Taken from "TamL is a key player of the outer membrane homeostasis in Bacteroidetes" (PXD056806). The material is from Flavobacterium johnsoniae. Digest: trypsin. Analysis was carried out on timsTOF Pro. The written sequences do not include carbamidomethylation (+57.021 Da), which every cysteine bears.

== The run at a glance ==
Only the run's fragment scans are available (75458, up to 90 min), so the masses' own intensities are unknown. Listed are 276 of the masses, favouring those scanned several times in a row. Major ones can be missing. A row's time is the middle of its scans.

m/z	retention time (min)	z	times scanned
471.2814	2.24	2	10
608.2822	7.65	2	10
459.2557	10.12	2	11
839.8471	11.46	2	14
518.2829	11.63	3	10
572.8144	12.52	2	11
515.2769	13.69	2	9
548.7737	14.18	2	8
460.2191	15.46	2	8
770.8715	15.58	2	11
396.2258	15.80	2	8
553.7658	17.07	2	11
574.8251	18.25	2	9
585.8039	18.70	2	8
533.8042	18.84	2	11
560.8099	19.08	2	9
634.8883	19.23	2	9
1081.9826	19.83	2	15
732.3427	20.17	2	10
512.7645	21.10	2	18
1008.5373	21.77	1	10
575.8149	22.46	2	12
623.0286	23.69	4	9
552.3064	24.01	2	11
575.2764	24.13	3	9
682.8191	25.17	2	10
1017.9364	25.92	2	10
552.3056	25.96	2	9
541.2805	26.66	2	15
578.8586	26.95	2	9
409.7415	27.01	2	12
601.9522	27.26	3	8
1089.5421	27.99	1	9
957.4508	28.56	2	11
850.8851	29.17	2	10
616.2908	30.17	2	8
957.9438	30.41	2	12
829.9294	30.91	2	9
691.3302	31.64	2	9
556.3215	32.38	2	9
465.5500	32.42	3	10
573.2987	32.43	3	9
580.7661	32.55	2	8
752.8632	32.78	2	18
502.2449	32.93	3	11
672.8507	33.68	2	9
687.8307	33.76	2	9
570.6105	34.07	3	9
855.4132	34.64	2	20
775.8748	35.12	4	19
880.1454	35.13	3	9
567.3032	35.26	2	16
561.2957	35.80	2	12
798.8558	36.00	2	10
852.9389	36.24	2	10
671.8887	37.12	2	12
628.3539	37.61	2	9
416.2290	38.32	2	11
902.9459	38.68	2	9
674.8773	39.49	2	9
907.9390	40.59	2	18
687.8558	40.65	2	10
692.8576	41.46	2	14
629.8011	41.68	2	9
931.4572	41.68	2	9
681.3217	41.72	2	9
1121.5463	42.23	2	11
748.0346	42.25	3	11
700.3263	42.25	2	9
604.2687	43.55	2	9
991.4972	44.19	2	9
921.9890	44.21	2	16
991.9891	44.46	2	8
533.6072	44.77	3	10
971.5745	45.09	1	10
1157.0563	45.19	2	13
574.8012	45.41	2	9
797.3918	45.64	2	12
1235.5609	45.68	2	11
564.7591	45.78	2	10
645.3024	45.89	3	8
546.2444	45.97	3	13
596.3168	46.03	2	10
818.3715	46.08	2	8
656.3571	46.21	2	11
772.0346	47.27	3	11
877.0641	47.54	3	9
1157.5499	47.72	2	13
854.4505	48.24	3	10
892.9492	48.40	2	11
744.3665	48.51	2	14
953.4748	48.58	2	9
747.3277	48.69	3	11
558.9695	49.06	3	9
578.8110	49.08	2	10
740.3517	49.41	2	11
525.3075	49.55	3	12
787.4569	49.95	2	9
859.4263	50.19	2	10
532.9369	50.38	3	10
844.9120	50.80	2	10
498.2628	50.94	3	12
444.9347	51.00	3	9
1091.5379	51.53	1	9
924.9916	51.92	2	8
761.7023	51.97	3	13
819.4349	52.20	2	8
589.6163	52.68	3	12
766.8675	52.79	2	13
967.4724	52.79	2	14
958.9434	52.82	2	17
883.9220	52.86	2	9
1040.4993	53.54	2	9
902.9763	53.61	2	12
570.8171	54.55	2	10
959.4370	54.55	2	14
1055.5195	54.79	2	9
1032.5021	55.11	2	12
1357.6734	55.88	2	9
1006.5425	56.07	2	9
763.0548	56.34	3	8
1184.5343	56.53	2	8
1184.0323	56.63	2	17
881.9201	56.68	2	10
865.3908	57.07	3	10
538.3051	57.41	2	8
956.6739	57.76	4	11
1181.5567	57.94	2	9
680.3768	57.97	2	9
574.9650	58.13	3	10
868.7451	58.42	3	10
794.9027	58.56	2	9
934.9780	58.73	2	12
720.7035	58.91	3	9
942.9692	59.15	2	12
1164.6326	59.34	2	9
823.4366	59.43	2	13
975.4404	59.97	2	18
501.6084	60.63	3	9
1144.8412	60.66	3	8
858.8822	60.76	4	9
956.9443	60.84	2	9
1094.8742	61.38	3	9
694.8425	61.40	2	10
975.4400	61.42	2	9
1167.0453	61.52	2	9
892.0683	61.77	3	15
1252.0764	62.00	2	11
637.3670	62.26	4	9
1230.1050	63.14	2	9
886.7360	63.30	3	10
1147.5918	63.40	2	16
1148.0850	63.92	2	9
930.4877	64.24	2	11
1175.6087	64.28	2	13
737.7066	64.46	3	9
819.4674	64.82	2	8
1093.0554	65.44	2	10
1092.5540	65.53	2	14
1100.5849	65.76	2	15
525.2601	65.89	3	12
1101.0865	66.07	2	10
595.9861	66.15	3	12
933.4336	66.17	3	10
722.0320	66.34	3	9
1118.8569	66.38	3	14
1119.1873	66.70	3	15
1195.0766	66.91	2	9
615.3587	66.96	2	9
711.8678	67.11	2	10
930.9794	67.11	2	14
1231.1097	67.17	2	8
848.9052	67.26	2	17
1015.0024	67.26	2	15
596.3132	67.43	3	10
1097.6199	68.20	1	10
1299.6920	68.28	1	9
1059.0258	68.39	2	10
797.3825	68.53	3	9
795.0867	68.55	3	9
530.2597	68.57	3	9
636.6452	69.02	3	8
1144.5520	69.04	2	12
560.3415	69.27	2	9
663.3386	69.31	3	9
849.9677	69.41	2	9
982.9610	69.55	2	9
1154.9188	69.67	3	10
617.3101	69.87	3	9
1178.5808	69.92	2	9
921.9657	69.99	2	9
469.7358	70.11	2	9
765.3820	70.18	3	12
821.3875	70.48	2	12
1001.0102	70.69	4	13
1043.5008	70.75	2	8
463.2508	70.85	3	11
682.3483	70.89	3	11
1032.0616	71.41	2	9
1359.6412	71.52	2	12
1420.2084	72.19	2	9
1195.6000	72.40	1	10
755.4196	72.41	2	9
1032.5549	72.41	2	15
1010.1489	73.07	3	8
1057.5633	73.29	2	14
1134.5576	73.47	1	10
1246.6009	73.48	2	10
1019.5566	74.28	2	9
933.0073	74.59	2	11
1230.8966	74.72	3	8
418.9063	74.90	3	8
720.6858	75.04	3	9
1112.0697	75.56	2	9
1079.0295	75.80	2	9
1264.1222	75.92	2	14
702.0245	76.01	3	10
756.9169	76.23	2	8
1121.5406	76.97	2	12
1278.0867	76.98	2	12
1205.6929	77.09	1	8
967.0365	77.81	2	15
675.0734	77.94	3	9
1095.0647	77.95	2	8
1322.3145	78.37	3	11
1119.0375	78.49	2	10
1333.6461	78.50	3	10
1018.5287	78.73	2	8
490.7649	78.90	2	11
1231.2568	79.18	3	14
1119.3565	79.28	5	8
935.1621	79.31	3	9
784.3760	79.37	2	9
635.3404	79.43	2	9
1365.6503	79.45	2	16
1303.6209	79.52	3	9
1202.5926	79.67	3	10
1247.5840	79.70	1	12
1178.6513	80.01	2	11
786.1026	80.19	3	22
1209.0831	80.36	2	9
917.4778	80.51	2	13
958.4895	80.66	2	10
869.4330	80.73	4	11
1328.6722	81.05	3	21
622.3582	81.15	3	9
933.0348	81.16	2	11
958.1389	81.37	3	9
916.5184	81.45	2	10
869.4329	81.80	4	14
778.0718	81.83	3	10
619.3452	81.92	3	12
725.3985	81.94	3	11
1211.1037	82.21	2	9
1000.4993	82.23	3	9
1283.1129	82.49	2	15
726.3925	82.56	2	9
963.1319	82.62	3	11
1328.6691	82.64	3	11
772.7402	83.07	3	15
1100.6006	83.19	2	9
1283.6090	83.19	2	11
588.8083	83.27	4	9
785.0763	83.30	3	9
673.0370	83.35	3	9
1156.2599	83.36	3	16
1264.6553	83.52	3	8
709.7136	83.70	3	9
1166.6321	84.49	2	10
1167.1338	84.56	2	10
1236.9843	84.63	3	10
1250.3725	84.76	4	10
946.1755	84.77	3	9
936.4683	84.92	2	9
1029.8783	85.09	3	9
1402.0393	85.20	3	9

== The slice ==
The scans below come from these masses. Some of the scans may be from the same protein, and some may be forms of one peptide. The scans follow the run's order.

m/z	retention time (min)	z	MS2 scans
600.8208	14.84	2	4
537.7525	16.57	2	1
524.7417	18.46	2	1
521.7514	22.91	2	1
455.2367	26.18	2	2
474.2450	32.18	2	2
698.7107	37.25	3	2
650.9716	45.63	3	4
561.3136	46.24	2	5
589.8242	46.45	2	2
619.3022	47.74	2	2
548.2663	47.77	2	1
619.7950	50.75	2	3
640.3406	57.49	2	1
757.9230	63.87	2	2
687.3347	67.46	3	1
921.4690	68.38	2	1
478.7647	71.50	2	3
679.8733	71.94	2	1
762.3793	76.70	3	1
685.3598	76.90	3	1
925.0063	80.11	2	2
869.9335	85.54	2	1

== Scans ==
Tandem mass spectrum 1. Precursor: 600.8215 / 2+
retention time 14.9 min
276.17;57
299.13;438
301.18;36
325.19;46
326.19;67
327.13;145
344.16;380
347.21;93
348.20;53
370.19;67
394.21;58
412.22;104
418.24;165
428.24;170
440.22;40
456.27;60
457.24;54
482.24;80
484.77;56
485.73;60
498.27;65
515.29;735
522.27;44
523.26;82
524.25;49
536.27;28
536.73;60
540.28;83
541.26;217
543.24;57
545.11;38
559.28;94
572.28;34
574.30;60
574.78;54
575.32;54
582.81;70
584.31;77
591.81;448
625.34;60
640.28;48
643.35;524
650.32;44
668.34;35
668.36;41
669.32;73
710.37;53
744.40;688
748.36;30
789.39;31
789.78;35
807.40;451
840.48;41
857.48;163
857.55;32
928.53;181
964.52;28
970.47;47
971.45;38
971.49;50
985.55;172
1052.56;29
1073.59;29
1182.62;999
Leading candidate: no reliable match

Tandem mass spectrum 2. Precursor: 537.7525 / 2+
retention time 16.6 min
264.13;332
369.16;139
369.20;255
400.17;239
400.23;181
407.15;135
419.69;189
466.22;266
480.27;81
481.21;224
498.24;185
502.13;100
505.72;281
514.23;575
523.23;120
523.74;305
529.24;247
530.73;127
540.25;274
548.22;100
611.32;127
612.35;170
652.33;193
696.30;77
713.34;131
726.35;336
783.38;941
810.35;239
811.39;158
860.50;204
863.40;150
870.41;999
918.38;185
Leading candidate: GFSGDIEGHR (99%)
Assignments:
ion	m/z
a3	264.13
y3	369.20
FSGD internal	407.15
y4-NH3	481.21
y4	498.24
precursor-NH3++	529.24
y5	611.32
y6	726.35
y7	783.38
y8	870.41

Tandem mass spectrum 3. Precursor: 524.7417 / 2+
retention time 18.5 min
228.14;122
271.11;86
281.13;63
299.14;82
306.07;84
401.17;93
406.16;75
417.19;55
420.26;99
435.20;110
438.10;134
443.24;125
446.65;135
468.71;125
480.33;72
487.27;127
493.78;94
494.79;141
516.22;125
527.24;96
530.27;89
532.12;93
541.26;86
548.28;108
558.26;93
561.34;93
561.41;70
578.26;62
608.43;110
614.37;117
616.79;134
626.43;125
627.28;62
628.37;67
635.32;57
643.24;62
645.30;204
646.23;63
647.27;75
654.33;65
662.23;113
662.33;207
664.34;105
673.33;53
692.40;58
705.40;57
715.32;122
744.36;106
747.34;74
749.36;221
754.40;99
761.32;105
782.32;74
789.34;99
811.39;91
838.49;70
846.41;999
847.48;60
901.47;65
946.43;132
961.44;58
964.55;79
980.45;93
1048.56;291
Leading candidate: SDPSNIEMR (99%)
Assignments:
ion	m/z
y3-H2O	417.19
y3	435.20
precursor-NH3++	516.22
y4-H2O	530.27
PSNIE internal	541.26
y4	548.28
y5-NH3	645.30
y5	662.33
y6	749.36
y7	846.41
y8	961.44

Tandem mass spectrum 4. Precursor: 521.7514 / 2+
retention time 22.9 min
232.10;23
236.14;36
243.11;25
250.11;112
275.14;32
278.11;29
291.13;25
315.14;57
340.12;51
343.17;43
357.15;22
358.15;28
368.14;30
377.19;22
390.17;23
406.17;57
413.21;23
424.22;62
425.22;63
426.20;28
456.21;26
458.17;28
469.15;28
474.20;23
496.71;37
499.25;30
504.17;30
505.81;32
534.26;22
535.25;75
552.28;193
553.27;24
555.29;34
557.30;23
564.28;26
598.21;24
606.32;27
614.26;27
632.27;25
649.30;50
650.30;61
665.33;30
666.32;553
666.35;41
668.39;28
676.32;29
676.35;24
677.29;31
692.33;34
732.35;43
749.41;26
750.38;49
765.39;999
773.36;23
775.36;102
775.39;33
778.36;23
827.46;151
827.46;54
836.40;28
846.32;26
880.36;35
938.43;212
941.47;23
Leading candidate: unknown

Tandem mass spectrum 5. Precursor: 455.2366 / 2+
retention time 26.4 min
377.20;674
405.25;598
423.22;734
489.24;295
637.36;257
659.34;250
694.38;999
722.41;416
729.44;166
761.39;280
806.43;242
Leading candidate: SQGLTFEK (90%)
Assignments:
ion	m/z
y3	423.22
y5	637.36
y6	694.38

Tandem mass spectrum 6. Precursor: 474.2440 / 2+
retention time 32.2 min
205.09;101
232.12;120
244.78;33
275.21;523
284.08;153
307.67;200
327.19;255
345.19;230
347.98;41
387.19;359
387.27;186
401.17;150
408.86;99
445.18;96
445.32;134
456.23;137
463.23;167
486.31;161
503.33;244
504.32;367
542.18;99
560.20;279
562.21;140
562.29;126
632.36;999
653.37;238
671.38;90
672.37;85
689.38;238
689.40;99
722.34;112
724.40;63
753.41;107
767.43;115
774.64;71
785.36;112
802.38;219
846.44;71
Leading candidate: [-17.0265]-QFGEDLKK (99%)
Assignments:
ion	m/z
y2	275.21
y5-H2O++	307.67
y6++	345.19
b4	445.18
y4	503.33
b5-H2O	542.18
b5	560.20
y5	632.36
y6-H2O	671.38
y6	689.38

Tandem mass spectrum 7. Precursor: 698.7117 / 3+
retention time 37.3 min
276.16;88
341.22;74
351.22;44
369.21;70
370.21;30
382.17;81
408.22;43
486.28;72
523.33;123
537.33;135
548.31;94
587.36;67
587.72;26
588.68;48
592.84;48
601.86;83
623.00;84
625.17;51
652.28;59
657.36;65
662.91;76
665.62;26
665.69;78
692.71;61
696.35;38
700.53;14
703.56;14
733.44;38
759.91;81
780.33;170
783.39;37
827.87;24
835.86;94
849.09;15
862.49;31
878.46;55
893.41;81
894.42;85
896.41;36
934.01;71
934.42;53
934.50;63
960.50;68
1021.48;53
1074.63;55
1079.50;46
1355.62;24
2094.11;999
Leading candidate: VQLVHKPTGIQIQCSETR (90%)
Assignments:
ion	m/z
y2	276.16
b3	341.22
PTGI internal	369.21
QIQ internal	370.21
y6-NH3++	382.17
b10++	537.33
b11-NH3++	592.84
y16+++	623.00
y5	652.28
y17+++	665.69
precursor-H2O+++	692.71
y6	780.33
y7	893.41
y7 M+1	894.42
y16++	934.01
b17++	960.50
y8	1021.48
precursor	2094.11

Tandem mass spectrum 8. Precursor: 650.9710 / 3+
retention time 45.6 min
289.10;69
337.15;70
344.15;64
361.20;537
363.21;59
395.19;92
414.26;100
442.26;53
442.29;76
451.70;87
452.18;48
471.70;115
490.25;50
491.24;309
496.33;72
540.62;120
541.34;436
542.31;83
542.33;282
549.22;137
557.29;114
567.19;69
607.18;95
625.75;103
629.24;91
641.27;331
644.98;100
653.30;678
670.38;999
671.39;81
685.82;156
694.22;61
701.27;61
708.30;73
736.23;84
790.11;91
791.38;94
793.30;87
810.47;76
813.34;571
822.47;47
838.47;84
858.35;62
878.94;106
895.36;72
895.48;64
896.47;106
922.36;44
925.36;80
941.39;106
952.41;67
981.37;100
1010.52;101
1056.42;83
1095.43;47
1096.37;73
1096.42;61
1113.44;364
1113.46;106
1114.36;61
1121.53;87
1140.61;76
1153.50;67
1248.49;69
Leading candidate: KAEIVEPAGDQCYEWR (99%)
Assignments:
ion	m/z
y2	361.20
b4	442.26
y3	490.25
b5	541.34
PAGDQC internal	629.24
y10++	641.27
precursor-H2O+++	644.98
y4	653.30
b6	670.38
a8	810.47
y5	813.34
b8	838.47
b9	895.48
y6	941.39
b10	1010.52
y7	1056.42
y8-H2O	1095.43
y8-NH3	1096.42
y8	1113.44

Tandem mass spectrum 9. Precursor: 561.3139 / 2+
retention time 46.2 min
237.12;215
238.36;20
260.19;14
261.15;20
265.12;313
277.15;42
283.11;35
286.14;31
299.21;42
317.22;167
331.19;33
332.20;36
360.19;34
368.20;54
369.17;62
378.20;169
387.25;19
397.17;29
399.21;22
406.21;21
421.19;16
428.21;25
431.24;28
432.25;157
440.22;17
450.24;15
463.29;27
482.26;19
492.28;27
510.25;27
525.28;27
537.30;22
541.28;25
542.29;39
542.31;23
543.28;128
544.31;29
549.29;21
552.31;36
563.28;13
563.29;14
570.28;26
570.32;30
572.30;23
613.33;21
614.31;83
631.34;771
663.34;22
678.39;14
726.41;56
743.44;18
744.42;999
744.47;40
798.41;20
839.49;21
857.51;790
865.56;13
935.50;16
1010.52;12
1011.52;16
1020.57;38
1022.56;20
Leading candidate: no reliable match

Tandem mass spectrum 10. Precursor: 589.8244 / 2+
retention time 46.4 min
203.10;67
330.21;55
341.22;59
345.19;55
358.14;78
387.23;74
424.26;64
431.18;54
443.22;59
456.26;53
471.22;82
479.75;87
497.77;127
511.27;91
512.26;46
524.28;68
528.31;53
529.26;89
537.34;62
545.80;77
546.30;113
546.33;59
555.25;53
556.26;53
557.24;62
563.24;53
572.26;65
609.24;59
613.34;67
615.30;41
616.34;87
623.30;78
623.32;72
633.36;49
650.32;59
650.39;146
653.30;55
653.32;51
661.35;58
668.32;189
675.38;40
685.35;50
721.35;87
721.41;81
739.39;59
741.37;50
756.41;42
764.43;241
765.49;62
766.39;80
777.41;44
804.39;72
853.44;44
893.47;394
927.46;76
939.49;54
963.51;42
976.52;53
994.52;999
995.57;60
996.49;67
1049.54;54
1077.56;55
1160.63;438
Leading candidate: ALTENNLLYK (90%)
Assignments:
ion	m/z
y8++	497.77
b5	529.26
y5-NH3	633.36
y5	650.39
y6	764.43
y7	893.47
y8	994.52

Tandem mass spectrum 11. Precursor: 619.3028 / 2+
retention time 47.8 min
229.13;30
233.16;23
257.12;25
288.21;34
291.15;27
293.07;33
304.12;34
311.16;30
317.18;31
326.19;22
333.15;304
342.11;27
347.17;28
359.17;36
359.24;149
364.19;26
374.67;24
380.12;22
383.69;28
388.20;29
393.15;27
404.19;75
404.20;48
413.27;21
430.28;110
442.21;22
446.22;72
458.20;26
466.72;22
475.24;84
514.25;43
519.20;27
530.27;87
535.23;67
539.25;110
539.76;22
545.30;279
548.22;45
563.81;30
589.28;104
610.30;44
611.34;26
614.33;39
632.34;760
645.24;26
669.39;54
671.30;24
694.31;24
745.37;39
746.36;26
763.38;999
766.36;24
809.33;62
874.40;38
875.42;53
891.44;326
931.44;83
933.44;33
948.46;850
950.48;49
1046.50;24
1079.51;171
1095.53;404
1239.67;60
Leading candidate: AAFGQMSDAALR (99%)
Assignments:
ion	m/z
y2	288.21
b4	347.17
y3	359.24
AFGQ internal	404.19
y4	430.28
y8++	446.22
b5-NH3	458.20
b5	475.24
y10-H2O++	539.25
y5	545.30
precursor-H2O++	610.30
y6-H2O	614.33
y6	632.34
y7-H2O	745.37
y7-NH3	746.36
y7	763.38
y8-NH3	874.40
y8	891.44
y9-NH3	931.44
y9	948.46
y10	1095.53

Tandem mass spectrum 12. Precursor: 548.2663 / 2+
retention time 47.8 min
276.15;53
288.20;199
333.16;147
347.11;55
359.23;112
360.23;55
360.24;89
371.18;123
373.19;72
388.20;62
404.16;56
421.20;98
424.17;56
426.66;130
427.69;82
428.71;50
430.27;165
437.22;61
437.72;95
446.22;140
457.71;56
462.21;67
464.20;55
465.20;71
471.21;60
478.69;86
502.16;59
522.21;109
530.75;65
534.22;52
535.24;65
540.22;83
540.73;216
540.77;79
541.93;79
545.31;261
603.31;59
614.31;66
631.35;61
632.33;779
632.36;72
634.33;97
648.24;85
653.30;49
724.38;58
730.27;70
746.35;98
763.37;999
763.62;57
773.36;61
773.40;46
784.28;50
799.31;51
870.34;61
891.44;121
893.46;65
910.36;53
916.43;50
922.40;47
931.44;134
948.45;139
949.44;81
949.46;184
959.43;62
Against scan 11, the neutral mass is about 142.07 Da lighter. Recurring here: scan 11's y3, y4, y5, y6, y7, y8, y8++ and y9. Moved by the same mass: that scan's b5 to 333.16 (b3 here).
Leading candidate: FGQMSDAALR (99%)
Assignments:
ion	m/z
y2	288.20
b3	333.16
y3	359.23
y7-H2O++	373.19
GQMS internal	404.16
y4	430.27
y8-H2O++	437.22
y8++	446.22
b4	464.20
y5	545.31
y6	632.33
b6-H2O	648.24
y7-NH3	746.35
y7	763.37
y8	891.44
y9-NH3	931.44
y9	948.45

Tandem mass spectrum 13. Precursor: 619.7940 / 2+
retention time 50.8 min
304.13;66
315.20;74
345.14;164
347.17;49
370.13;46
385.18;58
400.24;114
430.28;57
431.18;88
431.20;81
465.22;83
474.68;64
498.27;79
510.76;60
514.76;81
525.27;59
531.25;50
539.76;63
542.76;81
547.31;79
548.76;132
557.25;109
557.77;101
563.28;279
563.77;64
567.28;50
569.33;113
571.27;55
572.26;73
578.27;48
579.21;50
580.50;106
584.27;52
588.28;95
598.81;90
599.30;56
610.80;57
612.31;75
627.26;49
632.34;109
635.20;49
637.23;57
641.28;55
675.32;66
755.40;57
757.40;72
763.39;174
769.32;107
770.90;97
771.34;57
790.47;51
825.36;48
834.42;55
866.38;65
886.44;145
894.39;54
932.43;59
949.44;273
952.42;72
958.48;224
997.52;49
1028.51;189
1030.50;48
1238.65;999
Relative to scan 11, the neutral mass is about 0.98 Da heavier. Shared peaks include that scan's b4, y4, y6 and y7. Shifted by that mass: scan 11's y9 to 949.44.
Leading candidate: AAFGQ[+0.9840]MSDAALR (98%)
Assignments:
ion	m/z
b4	347.17
y4	430.28
y10-H2O++	539.76
y10++	548.76
y11++	584.27
y6	632.34
y7	763.39
y9-NH3	932.43
y9	949.44

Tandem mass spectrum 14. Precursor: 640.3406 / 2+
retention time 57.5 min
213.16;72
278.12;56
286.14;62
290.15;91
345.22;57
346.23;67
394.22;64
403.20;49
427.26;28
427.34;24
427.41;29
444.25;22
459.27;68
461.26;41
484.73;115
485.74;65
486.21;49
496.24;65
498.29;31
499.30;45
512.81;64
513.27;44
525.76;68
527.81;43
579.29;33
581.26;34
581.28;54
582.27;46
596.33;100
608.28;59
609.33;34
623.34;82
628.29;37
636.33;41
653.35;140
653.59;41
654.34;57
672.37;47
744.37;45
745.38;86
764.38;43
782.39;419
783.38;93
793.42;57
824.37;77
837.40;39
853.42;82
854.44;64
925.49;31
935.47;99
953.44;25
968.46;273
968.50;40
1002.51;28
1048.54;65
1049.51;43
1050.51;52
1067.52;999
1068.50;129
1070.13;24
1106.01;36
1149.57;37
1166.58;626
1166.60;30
Leading candidate: IVVDAEGHNLGR (99%)
Assignments:
ion	m/z
b2	213.16
VDA internal	286.14
y3	345.22
b4	427.26
y4	459.27
y9++	484.73
b5	498.29
y10-NH3++	525.76
y5-NH3	579.29
y5	596.33
b6-H2O	609.33
y6-NH3	636.33
y6	653.35
y7-H2O	764.38
y7	782.39
y8	853.42
b9	935.47
y9	968.46
b10	1048.54
y10-H2O	1049.51
y10-NH3	1050.51
y10	1067.52
y11-NH3	1149.57
y11	1166.58

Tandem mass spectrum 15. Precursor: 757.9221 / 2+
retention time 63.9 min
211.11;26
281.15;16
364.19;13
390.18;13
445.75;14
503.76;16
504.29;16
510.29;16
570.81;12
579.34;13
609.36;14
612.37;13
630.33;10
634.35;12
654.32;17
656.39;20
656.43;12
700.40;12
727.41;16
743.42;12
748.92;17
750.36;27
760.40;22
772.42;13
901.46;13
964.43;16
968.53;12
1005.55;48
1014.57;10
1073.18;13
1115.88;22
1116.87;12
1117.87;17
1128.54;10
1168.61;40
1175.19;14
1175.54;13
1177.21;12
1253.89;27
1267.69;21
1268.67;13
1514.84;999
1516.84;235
Leading candidate: RAPFALSYVYVTK (90%)
Assignments:
ion	m/z
y4	510.29
y5	609.36
b11++	634.35
b6	656.39
b7	743.42
precursor-H2O++	748.92
y6	772.42
b9	1005.55
b10	1168.61
b11	1267.69
precursor	1514.84

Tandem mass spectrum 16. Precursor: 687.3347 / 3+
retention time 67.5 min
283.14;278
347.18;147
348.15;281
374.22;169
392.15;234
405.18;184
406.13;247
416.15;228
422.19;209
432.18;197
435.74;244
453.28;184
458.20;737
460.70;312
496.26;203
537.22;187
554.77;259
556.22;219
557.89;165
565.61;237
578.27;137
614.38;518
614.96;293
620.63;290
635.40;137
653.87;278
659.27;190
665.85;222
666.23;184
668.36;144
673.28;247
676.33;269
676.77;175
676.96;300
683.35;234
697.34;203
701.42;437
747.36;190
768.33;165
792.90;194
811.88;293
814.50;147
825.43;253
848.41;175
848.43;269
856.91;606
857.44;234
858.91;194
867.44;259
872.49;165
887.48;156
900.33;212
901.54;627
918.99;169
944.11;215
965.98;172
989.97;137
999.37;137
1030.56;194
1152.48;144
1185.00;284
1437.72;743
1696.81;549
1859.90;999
Leading candidate: EAFQFYDEESLSPLKEK (99%)
Assignments:
ion	m/z
b3	348.15
b4-H2O	458.20
y5	614.38
y6	701.42
b6-H2O	768.33
y13++	792.90
y7	814.50
y14-NH3++	848.41
y14++	856.91
y8	901.54
y16++	965.98
y12	1437.72
y15	1859.90

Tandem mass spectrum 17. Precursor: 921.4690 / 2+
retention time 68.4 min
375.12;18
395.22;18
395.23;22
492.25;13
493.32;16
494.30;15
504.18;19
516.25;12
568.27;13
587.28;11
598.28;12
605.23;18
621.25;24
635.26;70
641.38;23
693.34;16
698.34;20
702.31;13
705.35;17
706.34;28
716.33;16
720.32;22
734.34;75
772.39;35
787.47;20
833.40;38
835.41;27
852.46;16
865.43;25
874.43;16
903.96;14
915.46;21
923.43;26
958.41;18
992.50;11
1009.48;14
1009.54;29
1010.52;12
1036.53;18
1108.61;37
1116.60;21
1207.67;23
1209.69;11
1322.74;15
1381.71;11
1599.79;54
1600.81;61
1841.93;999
Leading candidate: IEGYGDVVSANDKVTFK (90%)
Assignments:
ion	m/z
y3	395.23
y4	494.30
b6	635.26
a7	706.34
b7-H2O	716.33
b7	734.34
b8	833.40
y9-NH3	992.50
y9	1009.54
y10	1108.61
y11	1207.67
y15	1599.79
precursor	1841.93

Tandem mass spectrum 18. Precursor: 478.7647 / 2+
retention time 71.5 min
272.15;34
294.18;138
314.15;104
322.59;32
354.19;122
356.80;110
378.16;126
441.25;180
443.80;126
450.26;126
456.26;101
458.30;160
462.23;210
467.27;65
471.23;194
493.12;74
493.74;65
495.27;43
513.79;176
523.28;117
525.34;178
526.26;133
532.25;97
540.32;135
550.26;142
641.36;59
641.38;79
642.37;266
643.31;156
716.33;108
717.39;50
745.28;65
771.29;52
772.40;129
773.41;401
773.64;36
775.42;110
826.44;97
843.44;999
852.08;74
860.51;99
Leading candidate: IAMTVFFK (99%)
Assignments:
ion	m/z
y2	294.18
y3	441.25
y4-NH3	523.28
y4	540.32
y5	641.36
y6	772.40
y7	843.44

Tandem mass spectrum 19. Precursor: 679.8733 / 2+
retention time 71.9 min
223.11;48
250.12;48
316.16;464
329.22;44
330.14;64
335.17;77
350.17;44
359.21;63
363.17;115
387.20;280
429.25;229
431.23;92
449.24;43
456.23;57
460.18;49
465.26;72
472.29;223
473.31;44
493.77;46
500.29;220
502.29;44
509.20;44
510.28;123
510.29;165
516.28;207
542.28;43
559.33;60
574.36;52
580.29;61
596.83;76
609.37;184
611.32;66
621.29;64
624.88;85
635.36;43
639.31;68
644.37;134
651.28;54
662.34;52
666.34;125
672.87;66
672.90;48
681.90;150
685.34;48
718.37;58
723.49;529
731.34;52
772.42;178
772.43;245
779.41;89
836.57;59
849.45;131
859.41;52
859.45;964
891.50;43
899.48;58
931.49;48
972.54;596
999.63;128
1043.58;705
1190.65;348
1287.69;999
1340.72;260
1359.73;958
Compared with scan 15, the neutral mass is about 156.10 Da lighter. Recurring here: that scan's y4, y5 and y6. Moved by the same mass: scan 15's b6 to 500.29 (b5 here), b9 to 849.45 (b8 here).
Leading candidate: APFALSYVYVTK (99%)
Assignments:
ion	m/z
b3	316.16
y3-H2O	329.22
SYV internal	350.17
b4	387.20
a5	472.29
b5	500.29
y4	510.29
PFALS internal	516.28
y5	609.37
y11-H2O++	635.36
y6	772.42
b8	849.45
y7	859.45
y8	972.54
y9	1043.58
y10	1190.65
y11	1287.69

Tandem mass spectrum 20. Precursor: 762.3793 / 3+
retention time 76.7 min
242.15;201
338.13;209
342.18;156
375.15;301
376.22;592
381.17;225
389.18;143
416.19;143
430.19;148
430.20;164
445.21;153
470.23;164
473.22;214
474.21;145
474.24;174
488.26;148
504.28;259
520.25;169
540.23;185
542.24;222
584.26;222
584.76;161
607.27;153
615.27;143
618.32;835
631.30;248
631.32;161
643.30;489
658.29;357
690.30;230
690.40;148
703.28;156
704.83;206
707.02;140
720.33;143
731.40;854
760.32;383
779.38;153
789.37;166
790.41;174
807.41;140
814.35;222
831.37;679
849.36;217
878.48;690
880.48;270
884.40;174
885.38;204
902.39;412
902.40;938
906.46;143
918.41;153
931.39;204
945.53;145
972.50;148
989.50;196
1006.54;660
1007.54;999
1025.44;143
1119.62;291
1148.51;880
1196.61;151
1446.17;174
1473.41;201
Leading candidate: MQNVSEAAAYTLQFINQTQK (99%)
Assignments:
ion	m/z
LQ internal	242.15
QNV internal	342.18
y3	376.22
b4	473.22
y4	504.28
b5-H2O	542.24
y5	618.32
y6	731.40
b7	760.32
y14-NH3++	790.41
b8-NH3	814.35
b8	831.37
y7	878.48
b9-H2O	884.40
b9-NH3	885.38
b9	902.40
y8-NH3	989.50
y8	1006.54
y9	1119.62
b11-H2O	1148.51

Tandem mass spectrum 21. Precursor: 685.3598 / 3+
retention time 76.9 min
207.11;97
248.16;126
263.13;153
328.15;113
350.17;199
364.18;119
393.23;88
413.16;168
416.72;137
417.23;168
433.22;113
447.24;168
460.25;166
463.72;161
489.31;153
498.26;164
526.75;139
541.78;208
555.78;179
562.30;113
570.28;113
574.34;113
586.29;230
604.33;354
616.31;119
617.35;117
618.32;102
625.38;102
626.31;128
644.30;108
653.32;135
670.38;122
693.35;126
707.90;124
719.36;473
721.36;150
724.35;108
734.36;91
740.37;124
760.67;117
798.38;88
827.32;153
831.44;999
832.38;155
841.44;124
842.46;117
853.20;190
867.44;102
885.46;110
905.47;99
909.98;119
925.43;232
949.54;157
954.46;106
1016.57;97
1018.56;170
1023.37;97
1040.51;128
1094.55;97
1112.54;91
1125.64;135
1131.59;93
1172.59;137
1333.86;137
Leading candidate: VKEFYEELALLDDLQTK (90%)
Assignments:
ion	m/z
y2	248.16
y7++	416.72
y4	489.31
y5	604.33
y6	719.36
b7	925.43
y9	1016.57

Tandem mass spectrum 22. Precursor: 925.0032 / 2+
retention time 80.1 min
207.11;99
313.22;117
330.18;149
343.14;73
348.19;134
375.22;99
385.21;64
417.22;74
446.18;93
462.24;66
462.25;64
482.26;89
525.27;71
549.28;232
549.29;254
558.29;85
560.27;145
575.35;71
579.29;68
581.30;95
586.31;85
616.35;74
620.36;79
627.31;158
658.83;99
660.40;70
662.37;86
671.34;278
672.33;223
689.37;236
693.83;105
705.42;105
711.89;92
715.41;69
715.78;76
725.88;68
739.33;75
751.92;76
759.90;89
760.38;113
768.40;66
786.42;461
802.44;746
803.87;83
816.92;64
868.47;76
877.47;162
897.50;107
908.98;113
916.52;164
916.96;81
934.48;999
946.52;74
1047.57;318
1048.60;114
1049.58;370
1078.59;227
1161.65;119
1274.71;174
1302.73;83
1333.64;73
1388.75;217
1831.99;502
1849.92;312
Leading candidate: ISFLNNLLGTNISSLDK (99%)
Assignments:
ion	m/z
b3-H2O	330.18
b3	348.19
y3	375.22
SFLN internal	462.24
y4	462.25
y5	549.29
b5-NH3	558.29
y6	662.37
b6-H2O	671.34
b6-NH3	672.33
b6	689.37
b7	802.44
y16++	868.47
y8	877.47
y9	934.48
y10	1047.57
y12	1274.71
y13	1388.75

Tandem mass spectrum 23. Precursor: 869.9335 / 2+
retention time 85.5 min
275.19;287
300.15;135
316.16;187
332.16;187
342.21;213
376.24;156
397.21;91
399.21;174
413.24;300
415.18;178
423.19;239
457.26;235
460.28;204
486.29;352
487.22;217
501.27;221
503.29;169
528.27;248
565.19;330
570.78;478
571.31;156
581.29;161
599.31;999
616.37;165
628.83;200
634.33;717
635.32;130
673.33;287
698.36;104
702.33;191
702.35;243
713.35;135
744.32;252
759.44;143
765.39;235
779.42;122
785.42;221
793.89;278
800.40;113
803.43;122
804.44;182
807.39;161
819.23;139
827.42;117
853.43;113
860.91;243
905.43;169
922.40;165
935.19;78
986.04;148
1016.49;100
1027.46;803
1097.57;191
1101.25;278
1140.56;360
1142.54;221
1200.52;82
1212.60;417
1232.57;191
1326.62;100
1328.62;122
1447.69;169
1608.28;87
Leading candidate: ADLLDAIDFMMQTVR (99%)
Assignments:
ion	m/z
b3	300.15
DLL internal	342.21
b4	413.24
y4	503.29
b5	528.27
y9++	570.78
a6	571.31
b6-H2O	581.29
b6	599.31
y5	634.33
y6	765.39
b8	827.42
precursor-H2O++	860.91
y8	1027.46
y9	1140.56
y11	1326.62
b13-H2O	1447.69

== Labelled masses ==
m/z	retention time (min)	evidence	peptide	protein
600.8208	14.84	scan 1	unknown	-
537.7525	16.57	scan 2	GFSGDIEGHR	Aspartyl protease (A0A1M5NHJ5)
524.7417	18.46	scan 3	SDPSNIEMR	Uncharacterized protein (A0A1M5HHU3)
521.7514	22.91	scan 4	unknown	-
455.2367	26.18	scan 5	SQGLTFEK	AAA ATPase (A5FL82)
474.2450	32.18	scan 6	[-17.0265]-QFGEDLKK	Roadblock/LAMTOR2 domain-containing protein (A0A1M5MZM2)
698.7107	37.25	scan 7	VQLVHKPTGIQIQCSETR	prfB
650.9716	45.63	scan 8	KAEIVEPAGDQCYEWR	Lipoprotein (A0A1M5NY67)
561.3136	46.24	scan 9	unknown	-
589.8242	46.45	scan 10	ALTENNLLYK	L-ascorbate metabolism protein UlaG, beta-lactamase superfamily (A0A1M5JJX9)
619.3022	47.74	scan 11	AAFGQMSDAALR	50S ribosomal protein L27 (A0A1M6P2X7)
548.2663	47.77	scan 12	FGQMSDAALR	50S ribosomal protein L27 (A0A1M6P2X7)
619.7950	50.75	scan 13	AAFGQ[+0.9840]MSDAALR	50S ribosomal protein L27 (A0A1M6P2X7)
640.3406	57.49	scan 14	IVVDAEGHNLGR	rplM
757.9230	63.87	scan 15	RAPFALSYVYVTK	ftsX
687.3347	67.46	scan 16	EAFQFYDEESLSPLKEK	AAA ATPase (A5FL82)
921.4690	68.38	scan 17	IEGYGDVVSANDKVTFK	Lipoprotein (A0A1M5NY67)
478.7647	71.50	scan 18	IAMTVFFK	ftsX
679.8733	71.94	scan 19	APFALSYVYVTK	ftsX
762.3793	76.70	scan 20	MQNVSEAAAYTLQFINQTQK	AAA ATPase (A5FL82)
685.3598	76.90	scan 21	VKEFYEELALLDDLQTK	AAA ATPase (A5FL82)
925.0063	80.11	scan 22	ISFLNNLLGTNISSLDK	Uncharacterized protein (A5FDH7)
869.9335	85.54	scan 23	ADLLDAIDFMMQTVR	AAA ATPase (A5FL82)

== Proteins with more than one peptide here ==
- Scans 5, 16, 20, 21 and 23: 5 peptides of AAA ATPase (Fjoh_0999, A5FL82). These scans cover residues 1-20, 128-142, 386-393, 572-588 and 725-741 of its 759 residues.
- Scans 8 and 17: 2 peptides of Lipoprotein (SAMN05444388_105166, A0A1M5NY67). These scans cover residues 36-51 and 123-139 of its 160 residues.
- Scans 11, 12 and 13: 2 peptides of 50S ribosomal protein L27 (SAMN05444388_10977, A0A1M6P2X7). These scans cover residues 71-82 of its 140 residues.
- Scans 15, 18 and 19: 3 peptides of Cell division protein FtsX (ftsX, A5FMG4). These scans cover residues 52-59 and 76-88 of its 291 residues.